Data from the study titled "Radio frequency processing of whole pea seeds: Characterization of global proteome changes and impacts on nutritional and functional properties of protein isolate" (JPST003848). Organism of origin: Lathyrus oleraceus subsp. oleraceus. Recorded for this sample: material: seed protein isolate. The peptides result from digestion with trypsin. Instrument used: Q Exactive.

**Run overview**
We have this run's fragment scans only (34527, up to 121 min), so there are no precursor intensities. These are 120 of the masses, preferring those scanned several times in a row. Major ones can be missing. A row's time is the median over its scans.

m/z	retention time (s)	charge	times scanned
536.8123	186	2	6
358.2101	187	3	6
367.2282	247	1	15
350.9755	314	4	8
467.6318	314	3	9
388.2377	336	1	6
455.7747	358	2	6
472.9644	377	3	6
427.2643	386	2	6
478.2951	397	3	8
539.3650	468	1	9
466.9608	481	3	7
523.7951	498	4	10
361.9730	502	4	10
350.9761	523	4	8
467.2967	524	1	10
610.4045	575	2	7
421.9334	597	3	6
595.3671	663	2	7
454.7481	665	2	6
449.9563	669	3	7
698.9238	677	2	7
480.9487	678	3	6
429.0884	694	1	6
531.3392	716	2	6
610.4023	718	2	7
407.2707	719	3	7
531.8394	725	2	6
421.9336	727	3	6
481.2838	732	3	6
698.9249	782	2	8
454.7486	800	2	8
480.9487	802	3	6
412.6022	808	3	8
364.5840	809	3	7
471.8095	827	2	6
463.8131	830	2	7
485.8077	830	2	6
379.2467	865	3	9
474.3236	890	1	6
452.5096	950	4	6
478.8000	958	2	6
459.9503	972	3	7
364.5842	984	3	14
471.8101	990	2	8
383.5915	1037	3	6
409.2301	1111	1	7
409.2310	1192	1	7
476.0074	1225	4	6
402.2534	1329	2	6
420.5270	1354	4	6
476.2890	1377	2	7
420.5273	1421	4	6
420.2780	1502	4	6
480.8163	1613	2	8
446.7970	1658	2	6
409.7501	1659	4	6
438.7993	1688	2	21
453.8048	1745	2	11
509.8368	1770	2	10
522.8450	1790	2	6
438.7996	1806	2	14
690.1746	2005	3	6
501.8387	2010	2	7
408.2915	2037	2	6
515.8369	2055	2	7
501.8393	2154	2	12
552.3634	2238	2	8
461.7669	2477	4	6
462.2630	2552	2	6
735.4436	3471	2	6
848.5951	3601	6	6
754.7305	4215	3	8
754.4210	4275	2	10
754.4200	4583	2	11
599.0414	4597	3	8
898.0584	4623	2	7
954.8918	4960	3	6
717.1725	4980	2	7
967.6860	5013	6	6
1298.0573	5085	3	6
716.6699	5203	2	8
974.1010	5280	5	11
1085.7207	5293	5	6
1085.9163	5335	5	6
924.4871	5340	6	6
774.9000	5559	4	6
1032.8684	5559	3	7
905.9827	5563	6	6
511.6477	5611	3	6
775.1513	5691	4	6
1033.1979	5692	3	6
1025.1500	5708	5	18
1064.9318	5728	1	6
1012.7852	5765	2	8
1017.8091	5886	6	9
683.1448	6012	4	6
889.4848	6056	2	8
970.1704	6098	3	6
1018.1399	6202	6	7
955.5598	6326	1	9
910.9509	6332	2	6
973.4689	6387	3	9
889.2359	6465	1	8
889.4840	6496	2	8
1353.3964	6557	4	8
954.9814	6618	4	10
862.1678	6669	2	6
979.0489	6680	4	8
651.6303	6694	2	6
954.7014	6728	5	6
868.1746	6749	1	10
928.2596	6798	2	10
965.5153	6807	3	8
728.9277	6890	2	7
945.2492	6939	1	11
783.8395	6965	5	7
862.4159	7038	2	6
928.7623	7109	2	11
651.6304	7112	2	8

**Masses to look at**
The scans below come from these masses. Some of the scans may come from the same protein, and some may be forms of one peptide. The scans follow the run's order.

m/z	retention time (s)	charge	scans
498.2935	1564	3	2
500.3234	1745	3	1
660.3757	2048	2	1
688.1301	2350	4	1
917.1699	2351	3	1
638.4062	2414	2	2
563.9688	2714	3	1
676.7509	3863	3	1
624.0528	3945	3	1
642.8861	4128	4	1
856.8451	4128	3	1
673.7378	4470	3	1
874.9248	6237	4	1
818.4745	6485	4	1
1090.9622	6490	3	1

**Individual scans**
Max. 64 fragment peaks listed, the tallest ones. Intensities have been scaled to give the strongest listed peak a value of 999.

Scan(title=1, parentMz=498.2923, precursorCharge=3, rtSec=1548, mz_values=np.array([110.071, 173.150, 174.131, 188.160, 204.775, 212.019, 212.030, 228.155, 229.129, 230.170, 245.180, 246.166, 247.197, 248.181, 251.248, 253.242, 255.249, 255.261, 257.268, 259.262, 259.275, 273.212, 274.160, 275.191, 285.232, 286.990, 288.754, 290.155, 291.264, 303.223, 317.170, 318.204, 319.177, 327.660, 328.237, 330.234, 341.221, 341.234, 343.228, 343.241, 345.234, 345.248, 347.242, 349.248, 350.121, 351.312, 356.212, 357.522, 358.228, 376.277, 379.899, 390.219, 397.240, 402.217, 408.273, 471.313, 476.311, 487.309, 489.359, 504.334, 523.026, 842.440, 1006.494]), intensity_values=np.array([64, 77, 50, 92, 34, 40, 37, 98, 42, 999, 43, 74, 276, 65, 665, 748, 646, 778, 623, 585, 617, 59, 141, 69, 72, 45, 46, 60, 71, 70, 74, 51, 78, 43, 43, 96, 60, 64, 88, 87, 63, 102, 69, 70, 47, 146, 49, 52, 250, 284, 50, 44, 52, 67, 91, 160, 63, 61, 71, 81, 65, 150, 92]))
Peak assignments: none made
Potential peptides: none found

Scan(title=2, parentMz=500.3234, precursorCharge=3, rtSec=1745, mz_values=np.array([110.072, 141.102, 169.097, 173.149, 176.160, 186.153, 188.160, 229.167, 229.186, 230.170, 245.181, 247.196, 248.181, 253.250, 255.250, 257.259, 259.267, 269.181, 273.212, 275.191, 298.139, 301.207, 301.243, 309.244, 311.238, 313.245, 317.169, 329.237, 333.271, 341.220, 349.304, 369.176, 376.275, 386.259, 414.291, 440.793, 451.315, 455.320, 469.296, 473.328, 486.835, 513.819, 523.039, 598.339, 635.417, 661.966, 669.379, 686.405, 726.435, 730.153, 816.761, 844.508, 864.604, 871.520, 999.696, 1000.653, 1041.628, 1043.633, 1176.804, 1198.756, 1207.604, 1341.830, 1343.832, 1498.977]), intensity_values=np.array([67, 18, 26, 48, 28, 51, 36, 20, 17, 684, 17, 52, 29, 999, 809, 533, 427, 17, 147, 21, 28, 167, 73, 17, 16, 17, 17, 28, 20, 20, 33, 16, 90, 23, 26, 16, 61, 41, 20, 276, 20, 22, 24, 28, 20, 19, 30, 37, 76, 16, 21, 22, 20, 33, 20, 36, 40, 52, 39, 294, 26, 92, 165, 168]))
Peak assignments: 230.170 whole tag | 273.212 a1 | 301.207 b1 | 376.275 y1 | 451.315 y4++ | 455.320 y2-H2O | 469.296 b3 | 473.328 y2 | 513.819 b6++ | 598.339 b4 | 669.379 b5 | 1198.756 y7
Potential peptides:
- [+229.1629]-APAEAK[+229.1629]PK[+229.1629] (99%)
Source protein: Uncharacterized protein (KIW84_070281, A0A9D4VH50)

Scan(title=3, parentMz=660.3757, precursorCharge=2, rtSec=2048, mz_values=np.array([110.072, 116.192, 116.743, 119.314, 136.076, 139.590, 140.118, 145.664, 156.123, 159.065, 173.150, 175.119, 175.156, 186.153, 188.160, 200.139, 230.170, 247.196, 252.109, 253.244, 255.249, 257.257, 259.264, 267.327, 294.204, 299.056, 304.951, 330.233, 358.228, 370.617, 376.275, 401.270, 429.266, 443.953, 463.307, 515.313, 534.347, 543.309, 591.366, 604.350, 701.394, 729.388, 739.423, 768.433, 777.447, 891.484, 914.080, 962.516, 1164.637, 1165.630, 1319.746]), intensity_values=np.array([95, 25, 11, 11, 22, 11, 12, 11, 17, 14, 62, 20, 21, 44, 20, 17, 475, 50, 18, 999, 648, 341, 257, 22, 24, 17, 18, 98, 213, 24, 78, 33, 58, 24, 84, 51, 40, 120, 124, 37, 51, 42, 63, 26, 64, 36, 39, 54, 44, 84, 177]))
Peak assignments: 230.170 whole tag | 330.233 a1 | 358.228 b1 | 376.275 y1 | 401.270 a2 | 429.266 b2 | 463.307 y2 | 515.313 a3 | 534.347 y3 | 543.309 b3 | 591.366 y4 | 701.394 a4 | 729.388 b4 | 777.447 y5 | 891.484 y6 | 962.516 y7 | 1319.746 precursor
Potential peptides:
- [+229.1629]-QANWGASK[+229.1629] (99%)
Source protein: Protein ROOT HAIR DEFECTIVE 3 homolog (KIW84_014648, A0A9D5GZD3)

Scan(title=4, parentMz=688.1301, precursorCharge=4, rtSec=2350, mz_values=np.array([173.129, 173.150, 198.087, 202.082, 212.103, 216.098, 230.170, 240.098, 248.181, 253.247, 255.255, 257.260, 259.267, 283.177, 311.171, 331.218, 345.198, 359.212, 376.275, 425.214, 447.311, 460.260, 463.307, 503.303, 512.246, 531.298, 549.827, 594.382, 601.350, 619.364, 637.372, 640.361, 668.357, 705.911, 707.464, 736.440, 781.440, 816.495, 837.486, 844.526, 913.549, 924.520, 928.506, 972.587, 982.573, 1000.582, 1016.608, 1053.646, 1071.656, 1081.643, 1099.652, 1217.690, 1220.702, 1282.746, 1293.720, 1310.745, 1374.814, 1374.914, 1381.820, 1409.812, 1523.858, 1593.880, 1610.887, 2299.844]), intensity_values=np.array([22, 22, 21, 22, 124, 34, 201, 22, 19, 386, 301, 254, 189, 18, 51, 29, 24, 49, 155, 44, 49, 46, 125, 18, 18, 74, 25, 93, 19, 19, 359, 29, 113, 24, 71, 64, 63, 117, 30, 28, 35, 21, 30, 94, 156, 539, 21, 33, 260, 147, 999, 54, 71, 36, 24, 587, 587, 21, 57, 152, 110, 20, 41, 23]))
Peak assignments: 198.087 int SQ-H2O | 202.082 int NS | 212.103 int NP | 216.098 int SQ | 230.170 whole tag | 311.171 int VPN | 345.198 b1 | 376.275 y1 | 425.214 int PNVN | 463.307 y2 | 512.246 int PNVNS | 619.364 y4-H2O | 637.372 y4 | 736.440 y5 | 816.495 b3 | 837.486 y6 | 913.549 b4 | 924.520 y7 | 972.587 a5 | 982.573 b5-H2O | 1000.582 b5 | 1071.656 a6 | 1081.643 b6-H2O | 1099.652 b6 | 1282.746 a8 | 1293.720 b8-NH3 | 1310.745 b8 | 1381.820 a9 | 1409.812 b9 | 1523.858 b10 | 1610.887 b11
Potential peptides:
- [+229.1629]-DK[+229.1629]NPSVPNVNSQSSTVSSSK[+229.1629] (99%)
Source protein: Uncharacterized protein (KIW84_070281, A0A9D4VH50)
Looks chimeric with: [+229.1629]-ETAHLFAK[+229.1629], 2+, precursor 687.91. Ions: 447.311 y2 | 460.260 b2 | 531.298 b3 | 594.382 y3 | 668.357 b4 | 707.464 y4 | 781.440 b5 | 844.526 y5 | 928.506 b6 | 1016.608 y7

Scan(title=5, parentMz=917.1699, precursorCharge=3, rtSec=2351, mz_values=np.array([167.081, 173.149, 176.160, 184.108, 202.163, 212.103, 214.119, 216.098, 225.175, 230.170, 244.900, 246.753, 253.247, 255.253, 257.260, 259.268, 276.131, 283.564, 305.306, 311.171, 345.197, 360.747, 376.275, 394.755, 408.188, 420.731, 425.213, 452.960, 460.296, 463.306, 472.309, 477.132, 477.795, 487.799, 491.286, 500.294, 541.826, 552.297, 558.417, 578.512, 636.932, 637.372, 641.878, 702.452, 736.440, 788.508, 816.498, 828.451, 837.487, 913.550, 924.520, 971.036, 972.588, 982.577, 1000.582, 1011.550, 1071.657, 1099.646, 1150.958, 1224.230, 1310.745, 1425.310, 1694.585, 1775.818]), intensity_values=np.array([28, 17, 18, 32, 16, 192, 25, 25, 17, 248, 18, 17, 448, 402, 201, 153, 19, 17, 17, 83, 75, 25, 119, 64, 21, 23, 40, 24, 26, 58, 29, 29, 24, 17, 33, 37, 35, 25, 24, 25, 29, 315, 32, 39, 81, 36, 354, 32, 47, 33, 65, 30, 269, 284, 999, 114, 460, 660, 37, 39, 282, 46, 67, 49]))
The same neutral mass as scan 4, in a different charge state and at about the same time. The peaks in common include scan 4's b6, b8, y1, y2, y4, y5, y6 and y7.
Peak assignments: 184.108 int NP-CO | 212.103 int NP | 214.119 int NV | 216.098 int SQ | 230.170 whole tag | 311.171 int VPN | 345.197 b1 | 376.275 y1 | 425.213 int PNVN | 463.306 y2 | 472.309 int K[+229.1629]N | 637.372 y4 | 702.452 b2 | 736.440 y5 | 788.508 a3 | 816.498 b3 | 837.487 y6 | 913.550 b4 | 924.520 y7 | 972.588 a5 | 982.577 b5-H2O | 1000.582 b5 | 1011.550 y8 | 1071.657 a6 | 1099.646 b6 | 1310.745 b8
Potential peptides:
- [+229.1629]-DK[+229.1629]NPSVPNVNSQSSTVSSSK[+229.1629] (99%)
Source protein: Uncharacterized protein (KIW84_070281, A0A9D4VH50)

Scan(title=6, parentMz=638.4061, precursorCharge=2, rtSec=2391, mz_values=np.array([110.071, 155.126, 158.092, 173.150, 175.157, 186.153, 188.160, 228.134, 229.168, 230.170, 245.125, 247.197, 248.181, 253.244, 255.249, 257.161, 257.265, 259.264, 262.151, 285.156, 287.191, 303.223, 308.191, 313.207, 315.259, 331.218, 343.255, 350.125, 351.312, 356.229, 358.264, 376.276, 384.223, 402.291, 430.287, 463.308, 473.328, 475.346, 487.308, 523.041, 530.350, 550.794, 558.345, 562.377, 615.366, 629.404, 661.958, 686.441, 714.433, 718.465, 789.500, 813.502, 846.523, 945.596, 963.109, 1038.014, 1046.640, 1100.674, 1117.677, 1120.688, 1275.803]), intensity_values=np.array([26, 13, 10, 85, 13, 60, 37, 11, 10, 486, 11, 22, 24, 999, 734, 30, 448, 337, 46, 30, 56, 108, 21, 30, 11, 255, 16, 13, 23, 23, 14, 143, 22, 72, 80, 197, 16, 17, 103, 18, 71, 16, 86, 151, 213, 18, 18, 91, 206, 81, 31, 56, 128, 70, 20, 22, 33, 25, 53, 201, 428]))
Peak assignments: 228.134 int VGA | 230.170 whole tag | 285.156 int VGAG | 303.223 a1 | 331.218 b1 | 358.264 y1-H2O | 376.276 y1 | 402.291 a2 | 430.287 b2 | 463.308 y2 | 487.308 b3 | 530.350 a4 | 558.345 b4 | 562.377 y3 | 615.366 b5 | 629.404 precursor-H2O++ | 686.441 a6 | 714.433 b6 | 718.465 y5 | 789.500 y6 | 813.502 b7 | 846.523 y7 | 945.596 y8 | 1275.803 precursor
Potential peptides:
- [+229.1629]-TVGAGVVSK[+229.1629] (99%)
Source protein: Elongation factor Tu (KIW84_032255, A0A9D4XX16)

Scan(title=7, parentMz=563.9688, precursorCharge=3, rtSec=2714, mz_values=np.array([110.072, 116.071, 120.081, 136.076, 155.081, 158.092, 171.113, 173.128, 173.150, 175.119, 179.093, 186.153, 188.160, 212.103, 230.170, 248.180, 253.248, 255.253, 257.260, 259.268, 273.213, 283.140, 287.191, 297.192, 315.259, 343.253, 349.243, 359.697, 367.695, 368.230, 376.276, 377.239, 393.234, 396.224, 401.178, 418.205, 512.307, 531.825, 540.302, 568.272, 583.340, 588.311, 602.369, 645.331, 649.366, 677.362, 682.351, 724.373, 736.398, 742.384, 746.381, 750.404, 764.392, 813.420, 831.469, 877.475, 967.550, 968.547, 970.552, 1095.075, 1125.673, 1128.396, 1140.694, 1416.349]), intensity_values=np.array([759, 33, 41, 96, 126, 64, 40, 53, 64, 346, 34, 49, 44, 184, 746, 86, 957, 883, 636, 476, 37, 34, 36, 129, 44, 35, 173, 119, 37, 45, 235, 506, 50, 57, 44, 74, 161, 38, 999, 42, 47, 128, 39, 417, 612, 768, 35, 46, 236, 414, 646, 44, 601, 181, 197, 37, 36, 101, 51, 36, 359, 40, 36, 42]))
Peak assignments: 110.072 imm(H) | 120.081 imm(F) | 136.076 imm(Y) | 155.081 int PG | 158.092 y1-NH3 | 171.113 int GL | 175.119 y1 | 212.103 int PGG | 230.170 whole tag | 283.140 int APGG | 349.243 a1 | 377.239 b1 | 396.224 int PGGLA | 401.178 y4-NH3 | 418.205 y4 | 512.307 a2 | 540.302 b2 | 588.311 y6 | 645.331 y7 | 649.366 a3 | 677.362 b3 | 724.373 y8-H2O | 736.398 a4 | 742.384 y8 | 746.381 b4-H2O | 764.392 b4 | 813.420 y9 | 877.475 b5
Potential peptides:
- [+229.1629]-FYHSIAPGGLAGDR (99%)
Source protein: Protein ROOT HAIR DEFECTIVE 3 homolog (KIW84_014648, A0A9D5GZD3)

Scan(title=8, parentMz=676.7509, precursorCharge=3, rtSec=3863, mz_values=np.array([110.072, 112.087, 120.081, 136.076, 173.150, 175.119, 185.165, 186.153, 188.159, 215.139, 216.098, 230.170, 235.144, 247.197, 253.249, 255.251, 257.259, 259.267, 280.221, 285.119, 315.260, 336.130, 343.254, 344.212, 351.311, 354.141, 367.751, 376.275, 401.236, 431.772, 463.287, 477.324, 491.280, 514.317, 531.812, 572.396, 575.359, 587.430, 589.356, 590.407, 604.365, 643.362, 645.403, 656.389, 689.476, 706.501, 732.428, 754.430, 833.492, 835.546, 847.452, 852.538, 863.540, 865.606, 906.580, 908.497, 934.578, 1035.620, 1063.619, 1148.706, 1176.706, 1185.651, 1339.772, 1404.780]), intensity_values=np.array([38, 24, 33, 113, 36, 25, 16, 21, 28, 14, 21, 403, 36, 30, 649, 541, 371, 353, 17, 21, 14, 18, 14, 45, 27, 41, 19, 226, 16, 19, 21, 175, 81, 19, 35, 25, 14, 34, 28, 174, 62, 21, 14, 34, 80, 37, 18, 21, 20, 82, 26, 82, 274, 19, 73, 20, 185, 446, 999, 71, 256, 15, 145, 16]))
Peak assignments: 120.081 imm(F) | 136.076 imm(Y) | 215.139 int LT | 230.170 whole tag | 367.751 b2++ | 376.275 y1 | 477.324 y2 | 572.396 y3-H2O | 587.430 b1 | 590.407 y3 | 689.476 y4 | 706.501 a2 | 835.546 a3 | 852.538 y5 | 863.540 b3 | 906.580 a4 | 934.578 b4 | 1035.620 a5 | 1063.619 b5 | 1148.706 a6 | 1176.706 b6 | 1339.772 b7
Potential peptides:
- [+229.1629]-K[+229.1629]FEAEIYVLTK[+229.1629] (99%)
Source protein: Elongation factor Tu (KIW84_032255, A0A9D4XX16)

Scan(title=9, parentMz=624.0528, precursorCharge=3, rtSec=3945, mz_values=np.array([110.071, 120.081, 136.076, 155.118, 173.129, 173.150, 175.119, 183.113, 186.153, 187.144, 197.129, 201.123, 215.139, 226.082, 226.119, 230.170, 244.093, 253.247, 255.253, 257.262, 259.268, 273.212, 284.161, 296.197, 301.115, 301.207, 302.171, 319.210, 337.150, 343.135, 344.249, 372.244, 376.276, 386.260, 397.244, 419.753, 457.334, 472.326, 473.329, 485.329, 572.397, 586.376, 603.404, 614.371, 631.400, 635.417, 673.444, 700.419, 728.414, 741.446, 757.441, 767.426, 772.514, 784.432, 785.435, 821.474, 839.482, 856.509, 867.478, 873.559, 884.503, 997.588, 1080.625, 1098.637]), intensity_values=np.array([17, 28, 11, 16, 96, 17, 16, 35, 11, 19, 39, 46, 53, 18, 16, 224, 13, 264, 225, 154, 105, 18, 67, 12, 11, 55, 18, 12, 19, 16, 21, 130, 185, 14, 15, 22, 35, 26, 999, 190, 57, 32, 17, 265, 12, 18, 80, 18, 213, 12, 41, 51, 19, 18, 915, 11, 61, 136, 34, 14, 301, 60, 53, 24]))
Peak assignments: 173.129 int TV-CO | 183.113 int TV-H2O | 187.144 int LT-CO | 197.129 int VP | 201.123 int TV | 215.139 int LT | 226.082 int EN-H2O | 230.170 whole tag | 244.093 int EN | 273.212 a1 | 284.161 int TVT-H2O | 301.115 int ENG | 301.207 b1 | 302.171 int TVT | 344.249 a2 | 372.244 b2 | 376.276 y1 | 397.244 int VTVP | 457.334 a3 | 473.329 y2 | 485.329 b3 | 572.397 y3 | 586.376 a4 | 614.371 b4 | 673.444 y4 | 700.419 a5 | 728.414 b5 | 741.446 y12-NH3++ | 757.441 a6 | 767.426 b6-H2O | 772.514 y5 | 785.435 b6 | 856.509 a7 | 867.478 b7-NH3 | 873.559 y6 | 884.503 b7 | 997.588 b8 | 1080.625 b9-H2O | 1098.637 b9
Potential peptides:
- [+229.1629]-AALENGVLTVTVPK[+229.1629] (99%)
Source protein: SHSP domain-containing protein (KIW84_021206, A0A9D4Y7Q9)

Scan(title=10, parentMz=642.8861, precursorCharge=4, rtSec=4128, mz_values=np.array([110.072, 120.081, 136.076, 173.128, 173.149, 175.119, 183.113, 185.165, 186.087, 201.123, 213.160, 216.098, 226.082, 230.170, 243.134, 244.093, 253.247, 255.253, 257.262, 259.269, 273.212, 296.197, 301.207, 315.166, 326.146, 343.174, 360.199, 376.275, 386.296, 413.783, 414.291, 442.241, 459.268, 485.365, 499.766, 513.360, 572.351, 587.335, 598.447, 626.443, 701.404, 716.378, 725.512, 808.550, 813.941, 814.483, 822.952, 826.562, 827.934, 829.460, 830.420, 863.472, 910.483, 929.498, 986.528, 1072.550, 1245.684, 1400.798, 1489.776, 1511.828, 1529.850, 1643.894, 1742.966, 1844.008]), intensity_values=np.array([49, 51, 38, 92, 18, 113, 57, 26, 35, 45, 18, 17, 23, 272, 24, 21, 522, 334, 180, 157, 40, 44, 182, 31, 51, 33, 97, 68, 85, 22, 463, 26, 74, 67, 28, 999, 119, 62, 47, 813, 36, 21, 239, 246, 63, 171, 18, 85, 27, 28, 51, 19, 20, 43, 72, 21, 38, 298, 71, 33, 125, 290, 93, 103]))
Peak assignments: 173.128 int VT-CO | 175.119 y1 | 183.113 int VT-H2O | 185.165 int IV-CO | 186.087 int GQ | 201.123 int VT | 213.160 int IV | 216.098 int NE-CO | 226.082 int NE-H2O | 230.170 whole tag | 243.134 int LE | 244.093 int NE | 273.212 a1 | 301.207 b1 | 315.166 int TVN | 343.174 y3-NH3 | 360.199 y3 | 386.296 a2 | 414.291 b2 | 442.241 y4-NH3 | 459.268 y4 | 485.365 a3 | 513.360 b3 | 572.351 y5 | 587.335 int GK[+229.1629]GD | 598.447 a4 | 626.443 b4 | 725.512 b5 | 808.550 b6-H2O | 813.941 y13-NH3++ | 814.483 y7 | 826.562 b6 | 863.472 y14-NH3++ | 929.498 y8 | 986.528 y9 | 1400.798 y11 | 1511.828 y12-H2O | 1529.850 y12 | 1643.894 y13 | 1742.966 y14 | 1844.008 y15
Potential peptides:
- [+229.1629]-AIVIVTVNEGK[+229.1629]GDLELVGQR (75%)

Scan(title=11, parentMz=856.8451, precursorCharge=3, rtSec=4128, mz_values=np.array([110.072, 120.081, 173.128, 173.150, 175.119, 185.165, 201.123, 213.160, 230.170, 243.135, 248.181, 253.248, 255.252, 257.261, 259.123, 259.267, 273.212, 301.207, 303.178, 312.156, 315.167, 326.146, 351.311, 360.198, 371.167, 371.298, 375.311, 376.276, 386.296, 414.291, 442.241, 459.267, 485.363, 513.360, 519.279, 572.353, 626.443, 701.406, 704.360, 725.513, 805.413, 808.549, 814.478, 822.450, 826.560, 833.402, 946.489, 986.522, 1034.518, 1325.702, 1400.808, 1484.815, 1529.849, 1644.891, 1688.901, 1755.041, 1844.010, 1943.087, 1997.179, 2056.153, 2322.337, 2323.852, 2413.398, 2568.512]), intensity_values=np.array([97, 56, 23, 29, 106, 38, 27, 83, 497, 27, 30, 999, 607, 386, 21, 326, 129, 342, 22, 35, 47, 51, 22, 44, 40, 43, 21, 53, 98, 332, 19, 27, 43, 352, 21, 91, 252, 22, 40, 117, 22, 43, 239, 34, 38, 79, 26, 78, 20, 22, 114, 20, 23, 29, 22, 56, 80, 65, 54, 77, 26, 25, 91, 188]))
Peak assignments: 173.128 int VT-CO | 175.119 y1 | 185.165 int IV-CO | 201.123 int VT | 213.160 int IV | 230.170 whole tag | 243.135 int LE | 273.212 a1 | 301.207 b1 | 303.178 y2 | 315.167 int TVN | 360.198 y3 | 386.296 a2 | 414.291 b2 | 442.241 y4-NH3 | 459.267 y4 | 485.363 a3 | 513.360 b3 | 572.353 y5 | 626.443 b4 | 725.513 b5 | 808.549 b6-H2O | 814.478 y7 | 822.450 y13++ | 826.560 b6 | 986.522 y9 | 1400.808 y11 | 1529.849 y12 | 1755.041 b13 | 1844.010 y15 | 1943.087 y16 | 1997.179 b15 | 2056.153 y17 | 2568.512 precursor
Potential peptides:
- [+229.1629]-AIVIVTVNEGK[+229.1629]GDLELVGQR (75%)

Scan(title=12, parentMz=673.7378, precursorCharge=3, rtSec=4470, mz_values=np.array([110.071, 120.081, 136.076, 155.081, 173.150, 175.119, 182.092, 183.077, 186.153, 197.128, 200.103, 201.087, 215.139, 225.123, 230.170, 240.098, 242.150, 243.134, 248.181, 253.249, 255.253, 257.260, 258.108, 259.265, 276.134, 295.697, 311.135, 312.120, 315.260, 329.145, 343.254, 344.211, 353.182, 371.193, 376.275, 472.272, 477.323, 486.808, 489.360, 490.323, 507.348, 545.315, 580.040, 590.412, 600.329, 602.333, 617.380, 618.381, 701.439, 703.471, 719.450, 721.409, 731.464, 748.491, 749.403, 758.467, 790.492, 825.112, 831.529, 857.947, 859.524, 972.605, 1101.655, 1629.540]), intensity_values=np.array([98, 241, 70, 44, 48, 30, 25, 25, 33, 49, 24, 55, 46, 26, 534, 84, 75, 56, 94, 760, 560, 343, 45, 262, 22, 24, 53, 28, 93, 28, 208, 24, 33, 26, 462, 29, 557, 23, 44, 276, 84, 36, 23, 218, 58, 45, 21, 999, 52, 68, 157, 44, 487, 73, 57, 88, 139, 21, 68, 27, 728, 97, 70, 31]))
Peak assignments: 120.081 imm(F) | 183.077 int AE-H2O | 197.128 int LT-H2O | 200.103 int QA | 201.087 int AE | 215.139 int LT | 225.123 int IE-H2O | 230.170 whole tag | 240.098 int EQ-H2O | 242.150 int QL | 243.134 int IE | 258.108 int EQ | 276.134 int FQ | 311.135 int EQA-H2O | 315.260 a1 | 329.145 int EQA | 343.254 b1 | 353.182 int QIE-H2O | 371.193 int QIE | 376.275 y1 | 477.323 y2 | 490.323 b2 | 590.412 y3 | 618.381 b3 | 701.439 y4-H2O | 703.471 a4 | 719.450 y4 | 731.464 b4 | 790.492 y5 | 831.529 a5 | 859.524 b5 | 972.605 b6 | 1101.655 b7
Potential peptides:
- [+229.1629]-IFQLQIEQAELTK[+229.1629] (99%)
Source protein: Uncharacterized protein (KIW84_010071, A0A9D5BB22)

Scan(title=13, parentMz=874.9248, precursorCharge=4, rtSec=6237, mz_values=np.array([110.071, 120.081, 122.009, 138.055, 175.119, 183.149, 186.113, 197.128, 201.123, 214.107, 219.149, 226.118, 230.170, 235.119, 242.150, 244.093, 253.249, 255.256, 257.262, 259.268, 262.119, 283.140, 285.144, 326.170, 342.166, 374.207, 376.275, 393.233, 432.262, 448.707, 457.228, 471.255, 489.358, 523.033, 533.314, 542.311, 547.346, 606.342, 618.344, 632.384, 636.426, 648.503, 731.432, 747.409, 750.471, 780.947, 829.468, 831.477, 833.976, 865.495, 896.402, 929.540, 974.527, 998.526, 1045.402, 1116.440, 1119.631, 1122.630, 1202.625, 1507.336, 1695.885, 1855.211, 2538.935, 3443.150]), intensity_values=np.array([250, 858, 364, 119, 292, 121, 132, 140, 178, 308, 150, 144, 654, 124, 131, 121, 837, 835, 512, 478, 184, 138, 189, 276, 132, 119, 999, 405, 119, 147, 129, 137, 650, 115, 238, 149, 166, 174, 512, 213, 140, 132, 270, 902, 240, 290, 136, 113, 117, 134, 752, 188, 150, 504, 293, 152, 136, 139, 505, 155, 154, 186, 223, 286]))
Peak assignments: 120.081 imm(F) | 230.170 whole tag | 376.275 y1 | 432.262 b2 | 489.358 y2 | 533.314 b3 | 632.384 b4 | 636.426 y3 | 747.409 b5 | 750.471 y4 | 865.495 y5 | 896.402 b6 | 1045.402 b7 | 1116.440 b8 | 1122.630 y8
Potential peptides:
- [+229.1629]-TTTVDC[+45.9877]C[+45.9877]ATQLIDGDGVFNVSGLDNFIK[+229.1629] (90%)
Source protein: Protein ROOT HAIR DEFECTIVE 3 homolog (KIW84_014648, A0A9D5GZD3)

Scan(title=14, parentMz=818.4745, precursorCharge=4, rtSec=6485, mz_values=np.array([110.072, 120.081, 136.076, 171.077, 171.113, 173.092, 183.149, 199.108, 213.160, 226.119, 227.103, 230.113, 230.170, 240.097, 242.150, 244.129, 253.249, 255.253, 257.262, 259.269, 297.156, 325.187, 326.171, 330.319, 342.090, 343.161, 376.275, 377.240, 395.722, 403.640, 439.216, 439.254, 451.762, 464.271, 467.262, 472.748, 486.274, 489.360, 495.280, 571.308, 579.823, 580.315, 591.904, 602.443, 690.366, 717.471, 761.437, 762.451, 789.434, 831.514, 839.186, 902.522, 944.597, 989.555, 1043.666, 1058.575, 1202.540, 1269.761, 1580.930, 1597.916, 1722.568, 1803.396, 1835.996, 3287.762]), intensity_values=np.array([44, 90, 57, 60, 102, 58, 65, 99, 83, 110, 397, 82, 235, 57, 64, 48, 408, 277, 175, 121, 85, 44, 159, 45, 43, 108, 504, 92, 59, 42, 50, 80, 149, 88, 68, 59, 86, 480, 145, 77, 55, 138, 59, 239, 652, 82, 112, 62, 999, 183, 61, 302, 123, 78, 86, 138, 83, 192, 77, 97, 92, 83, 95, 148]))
Peak assignments: 120.081 imm(F) | 171.113 int VA | 173.092 int AT | 199.108 int PE-CO | 213.160 int VI | 226.119 int AAT-H2O | 227.103 int PE | 230.113 int TQ | 230.170 whole tag | 242.150 int VAA | 244.129 int AAT | 326.171 int PEV | 343.161 int IND | 376.275 y1 | 377.240 b1 | 439.254 int PEVI | 464.271 b2 | 489.360 y2 | 602.443 y3 | 690.366 b4 | 717.471 y4 | 761.437 a5 | 789.434 b5 | 831.514 y5 | 902.522 b6 | 944.597 y6 | 989.555 b7 | 1043.666 y7 | 1058.575 b8-H2O | 1269.761 y9
Potential peptides:
- [+229.1629]-FSPEVISSTQVAATAVALPEVINDILK[+229.1629] (99%)
Source protein: phosphomevalonate kinase (KIW84_052406, A0A9D4WS06)

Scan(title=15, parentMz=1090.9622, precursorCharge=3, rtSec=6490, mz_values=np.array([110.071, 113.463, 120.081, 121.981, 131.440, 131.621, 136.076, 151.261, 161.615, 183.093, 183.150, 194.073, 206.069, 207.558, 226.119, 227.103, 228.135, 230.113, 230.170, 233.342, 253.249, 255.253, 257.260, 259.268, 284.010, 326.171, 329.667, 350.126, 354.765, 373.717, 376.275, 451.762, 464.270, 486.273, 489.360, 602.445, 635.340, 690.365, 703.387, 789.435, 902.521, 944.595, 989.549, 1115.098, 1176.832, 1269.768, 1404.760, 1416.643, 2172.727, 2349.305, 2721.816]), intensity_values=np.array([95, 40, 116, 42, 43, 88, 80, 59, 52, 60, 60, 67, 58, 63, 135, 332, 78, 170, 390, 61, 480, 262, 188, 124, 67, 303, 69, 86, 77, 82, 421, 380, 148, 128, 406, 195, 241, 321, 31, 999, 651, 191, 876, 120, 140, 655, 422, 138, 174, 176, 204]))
Same neutral mass as scan 14, at another charge and at about the same time. Recurring here: scan 14's b5, b6, b7, y1, y2, y3, y6 and y9.
Peak assignments: 120.081 imm(F) | 227.103 int PE | 228.135 int QV | 230.113 int TQ | 230.170 whole tag | 326.171 int PEV | 376.275 y1 | 464.270 b2 | 489.360 y2 | 602.445 y3 | 690.365 b4 | 789.435 b5 | 902.521 b6 | 944.595 y6 | 989.549 b7 | 1269.768 y9 | 1404.760 b11
Potential peptides:
- [+229.1629]-FSPEVISSTQVAATAVALPEVINDILK[+229.1629] (90%)
Source protein: phosphomevalonate kinase (KIW84_052406, A0A9D4WS06)

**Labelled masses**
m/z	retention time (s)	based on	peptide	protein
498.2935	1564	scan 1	unknown	-
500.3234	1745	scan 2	[+229.1629]-APAEAK[+229.1629]PK[+229.1629]	Uncharacterized protein (A0A9D4VH50)
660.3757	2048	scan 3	[+229.1629]-QANWGASK[+229.1629]	Protein ROOT HAIR DEFECTIVE 3 homolog (A0A9D5GZD3)
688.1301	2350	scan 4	[+229.1629]-DK[+229.1629]NPSVPNVNSQSSTVSSSK[+229.1629]	Uncharacterized protein (A0A9D4VH50)
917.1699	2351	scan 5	[+229.1629]-DK[+229.1629]NPSVPNVNSQSSTVSSSK[+229.1629]	Uncharacterized protein (A0A9D4VH50)
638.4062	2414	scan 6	[+229.1629]-TVGAGVVSK[+229.1629]	Elongation factor Tu (A0A9D4XX16)
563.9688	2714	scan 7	[+229.1629]-FYHSIAPGGLAGDR	Protein ROOT HAIR DEFECTIVE 3 homolog (A0A9D5GZD3)
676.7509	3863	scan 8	[+229.1629]-K[+229.1629]FEAEIYVLTK[+229.1629]	Elongation factor Tu (A0A9D4XX16)
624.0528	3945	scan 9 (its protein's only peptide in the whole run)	[+229.1629]-AALENGVLTVTVPK[+229.1629]	SHSP domain-containing protein (A0A9D4Y7Q9) (rests on one peptide)
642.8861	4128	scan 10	[+229.1629]-AIVIVTVNEGK[+229.1629]GDLELVGQR (uncertain)	-
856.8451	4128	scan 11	[+229.1629]-AIVIVTVNEGK[+229.1629]GDLELVGQR (uncertain)	-
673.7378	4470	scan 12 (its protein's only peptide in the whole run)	[+229.1629]-IFQLQIEQAELTK[+229.1629]	Uncharacterized protein (A0A9D5BB22) (rests on one peptide)
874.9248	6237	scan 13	[+229.1629]-TTTVDC[+45.9877]C[+45.9877]ATQLIDGDGVFNVSGLDNFIK[+229.1629]	Protein ROOT HAIR DEFECTIVE 3 homolog (A0A9D5GZD3)
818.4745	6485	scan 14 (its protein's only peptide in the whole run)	[+229.1629]-FSPEVISSTQVAATAVALPEVINDILK[+229.1629]	phosphomevalonate kinase (A0A9D4WS06) (rests on one peptide)
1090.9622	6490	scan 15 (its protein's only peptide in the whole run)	[+229.1629]-FSPEVISSTQVAATAVALPEVINDILK[+229.1629]	phosphomevalonate kinase (A0A9D4WS06) (rests on one peptide)

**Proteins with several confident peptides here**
- Scans 2, 4 and 5: 2 peptides of Uncharacterized protein (KIW84_070281, A0A9D4VH50). These scans cover residues 246-265 and 290-297 of its 321 residues.
- Scans 3, 7 and 13: 3 peptides of Protein ROOT HAIR DEFECTIVE 3 homolog (KIW84_014648, A0A9D5GZD3). These scans cover residues 3-30, 240-253 and 426-433 of its 832 residues.
- Scans 6 and 8: 2 peptides of Elongation factor Tu (KIW84_032255, A0A9D4XX16). These scans cover residues 365-375 and 444-452 of its 455 residues.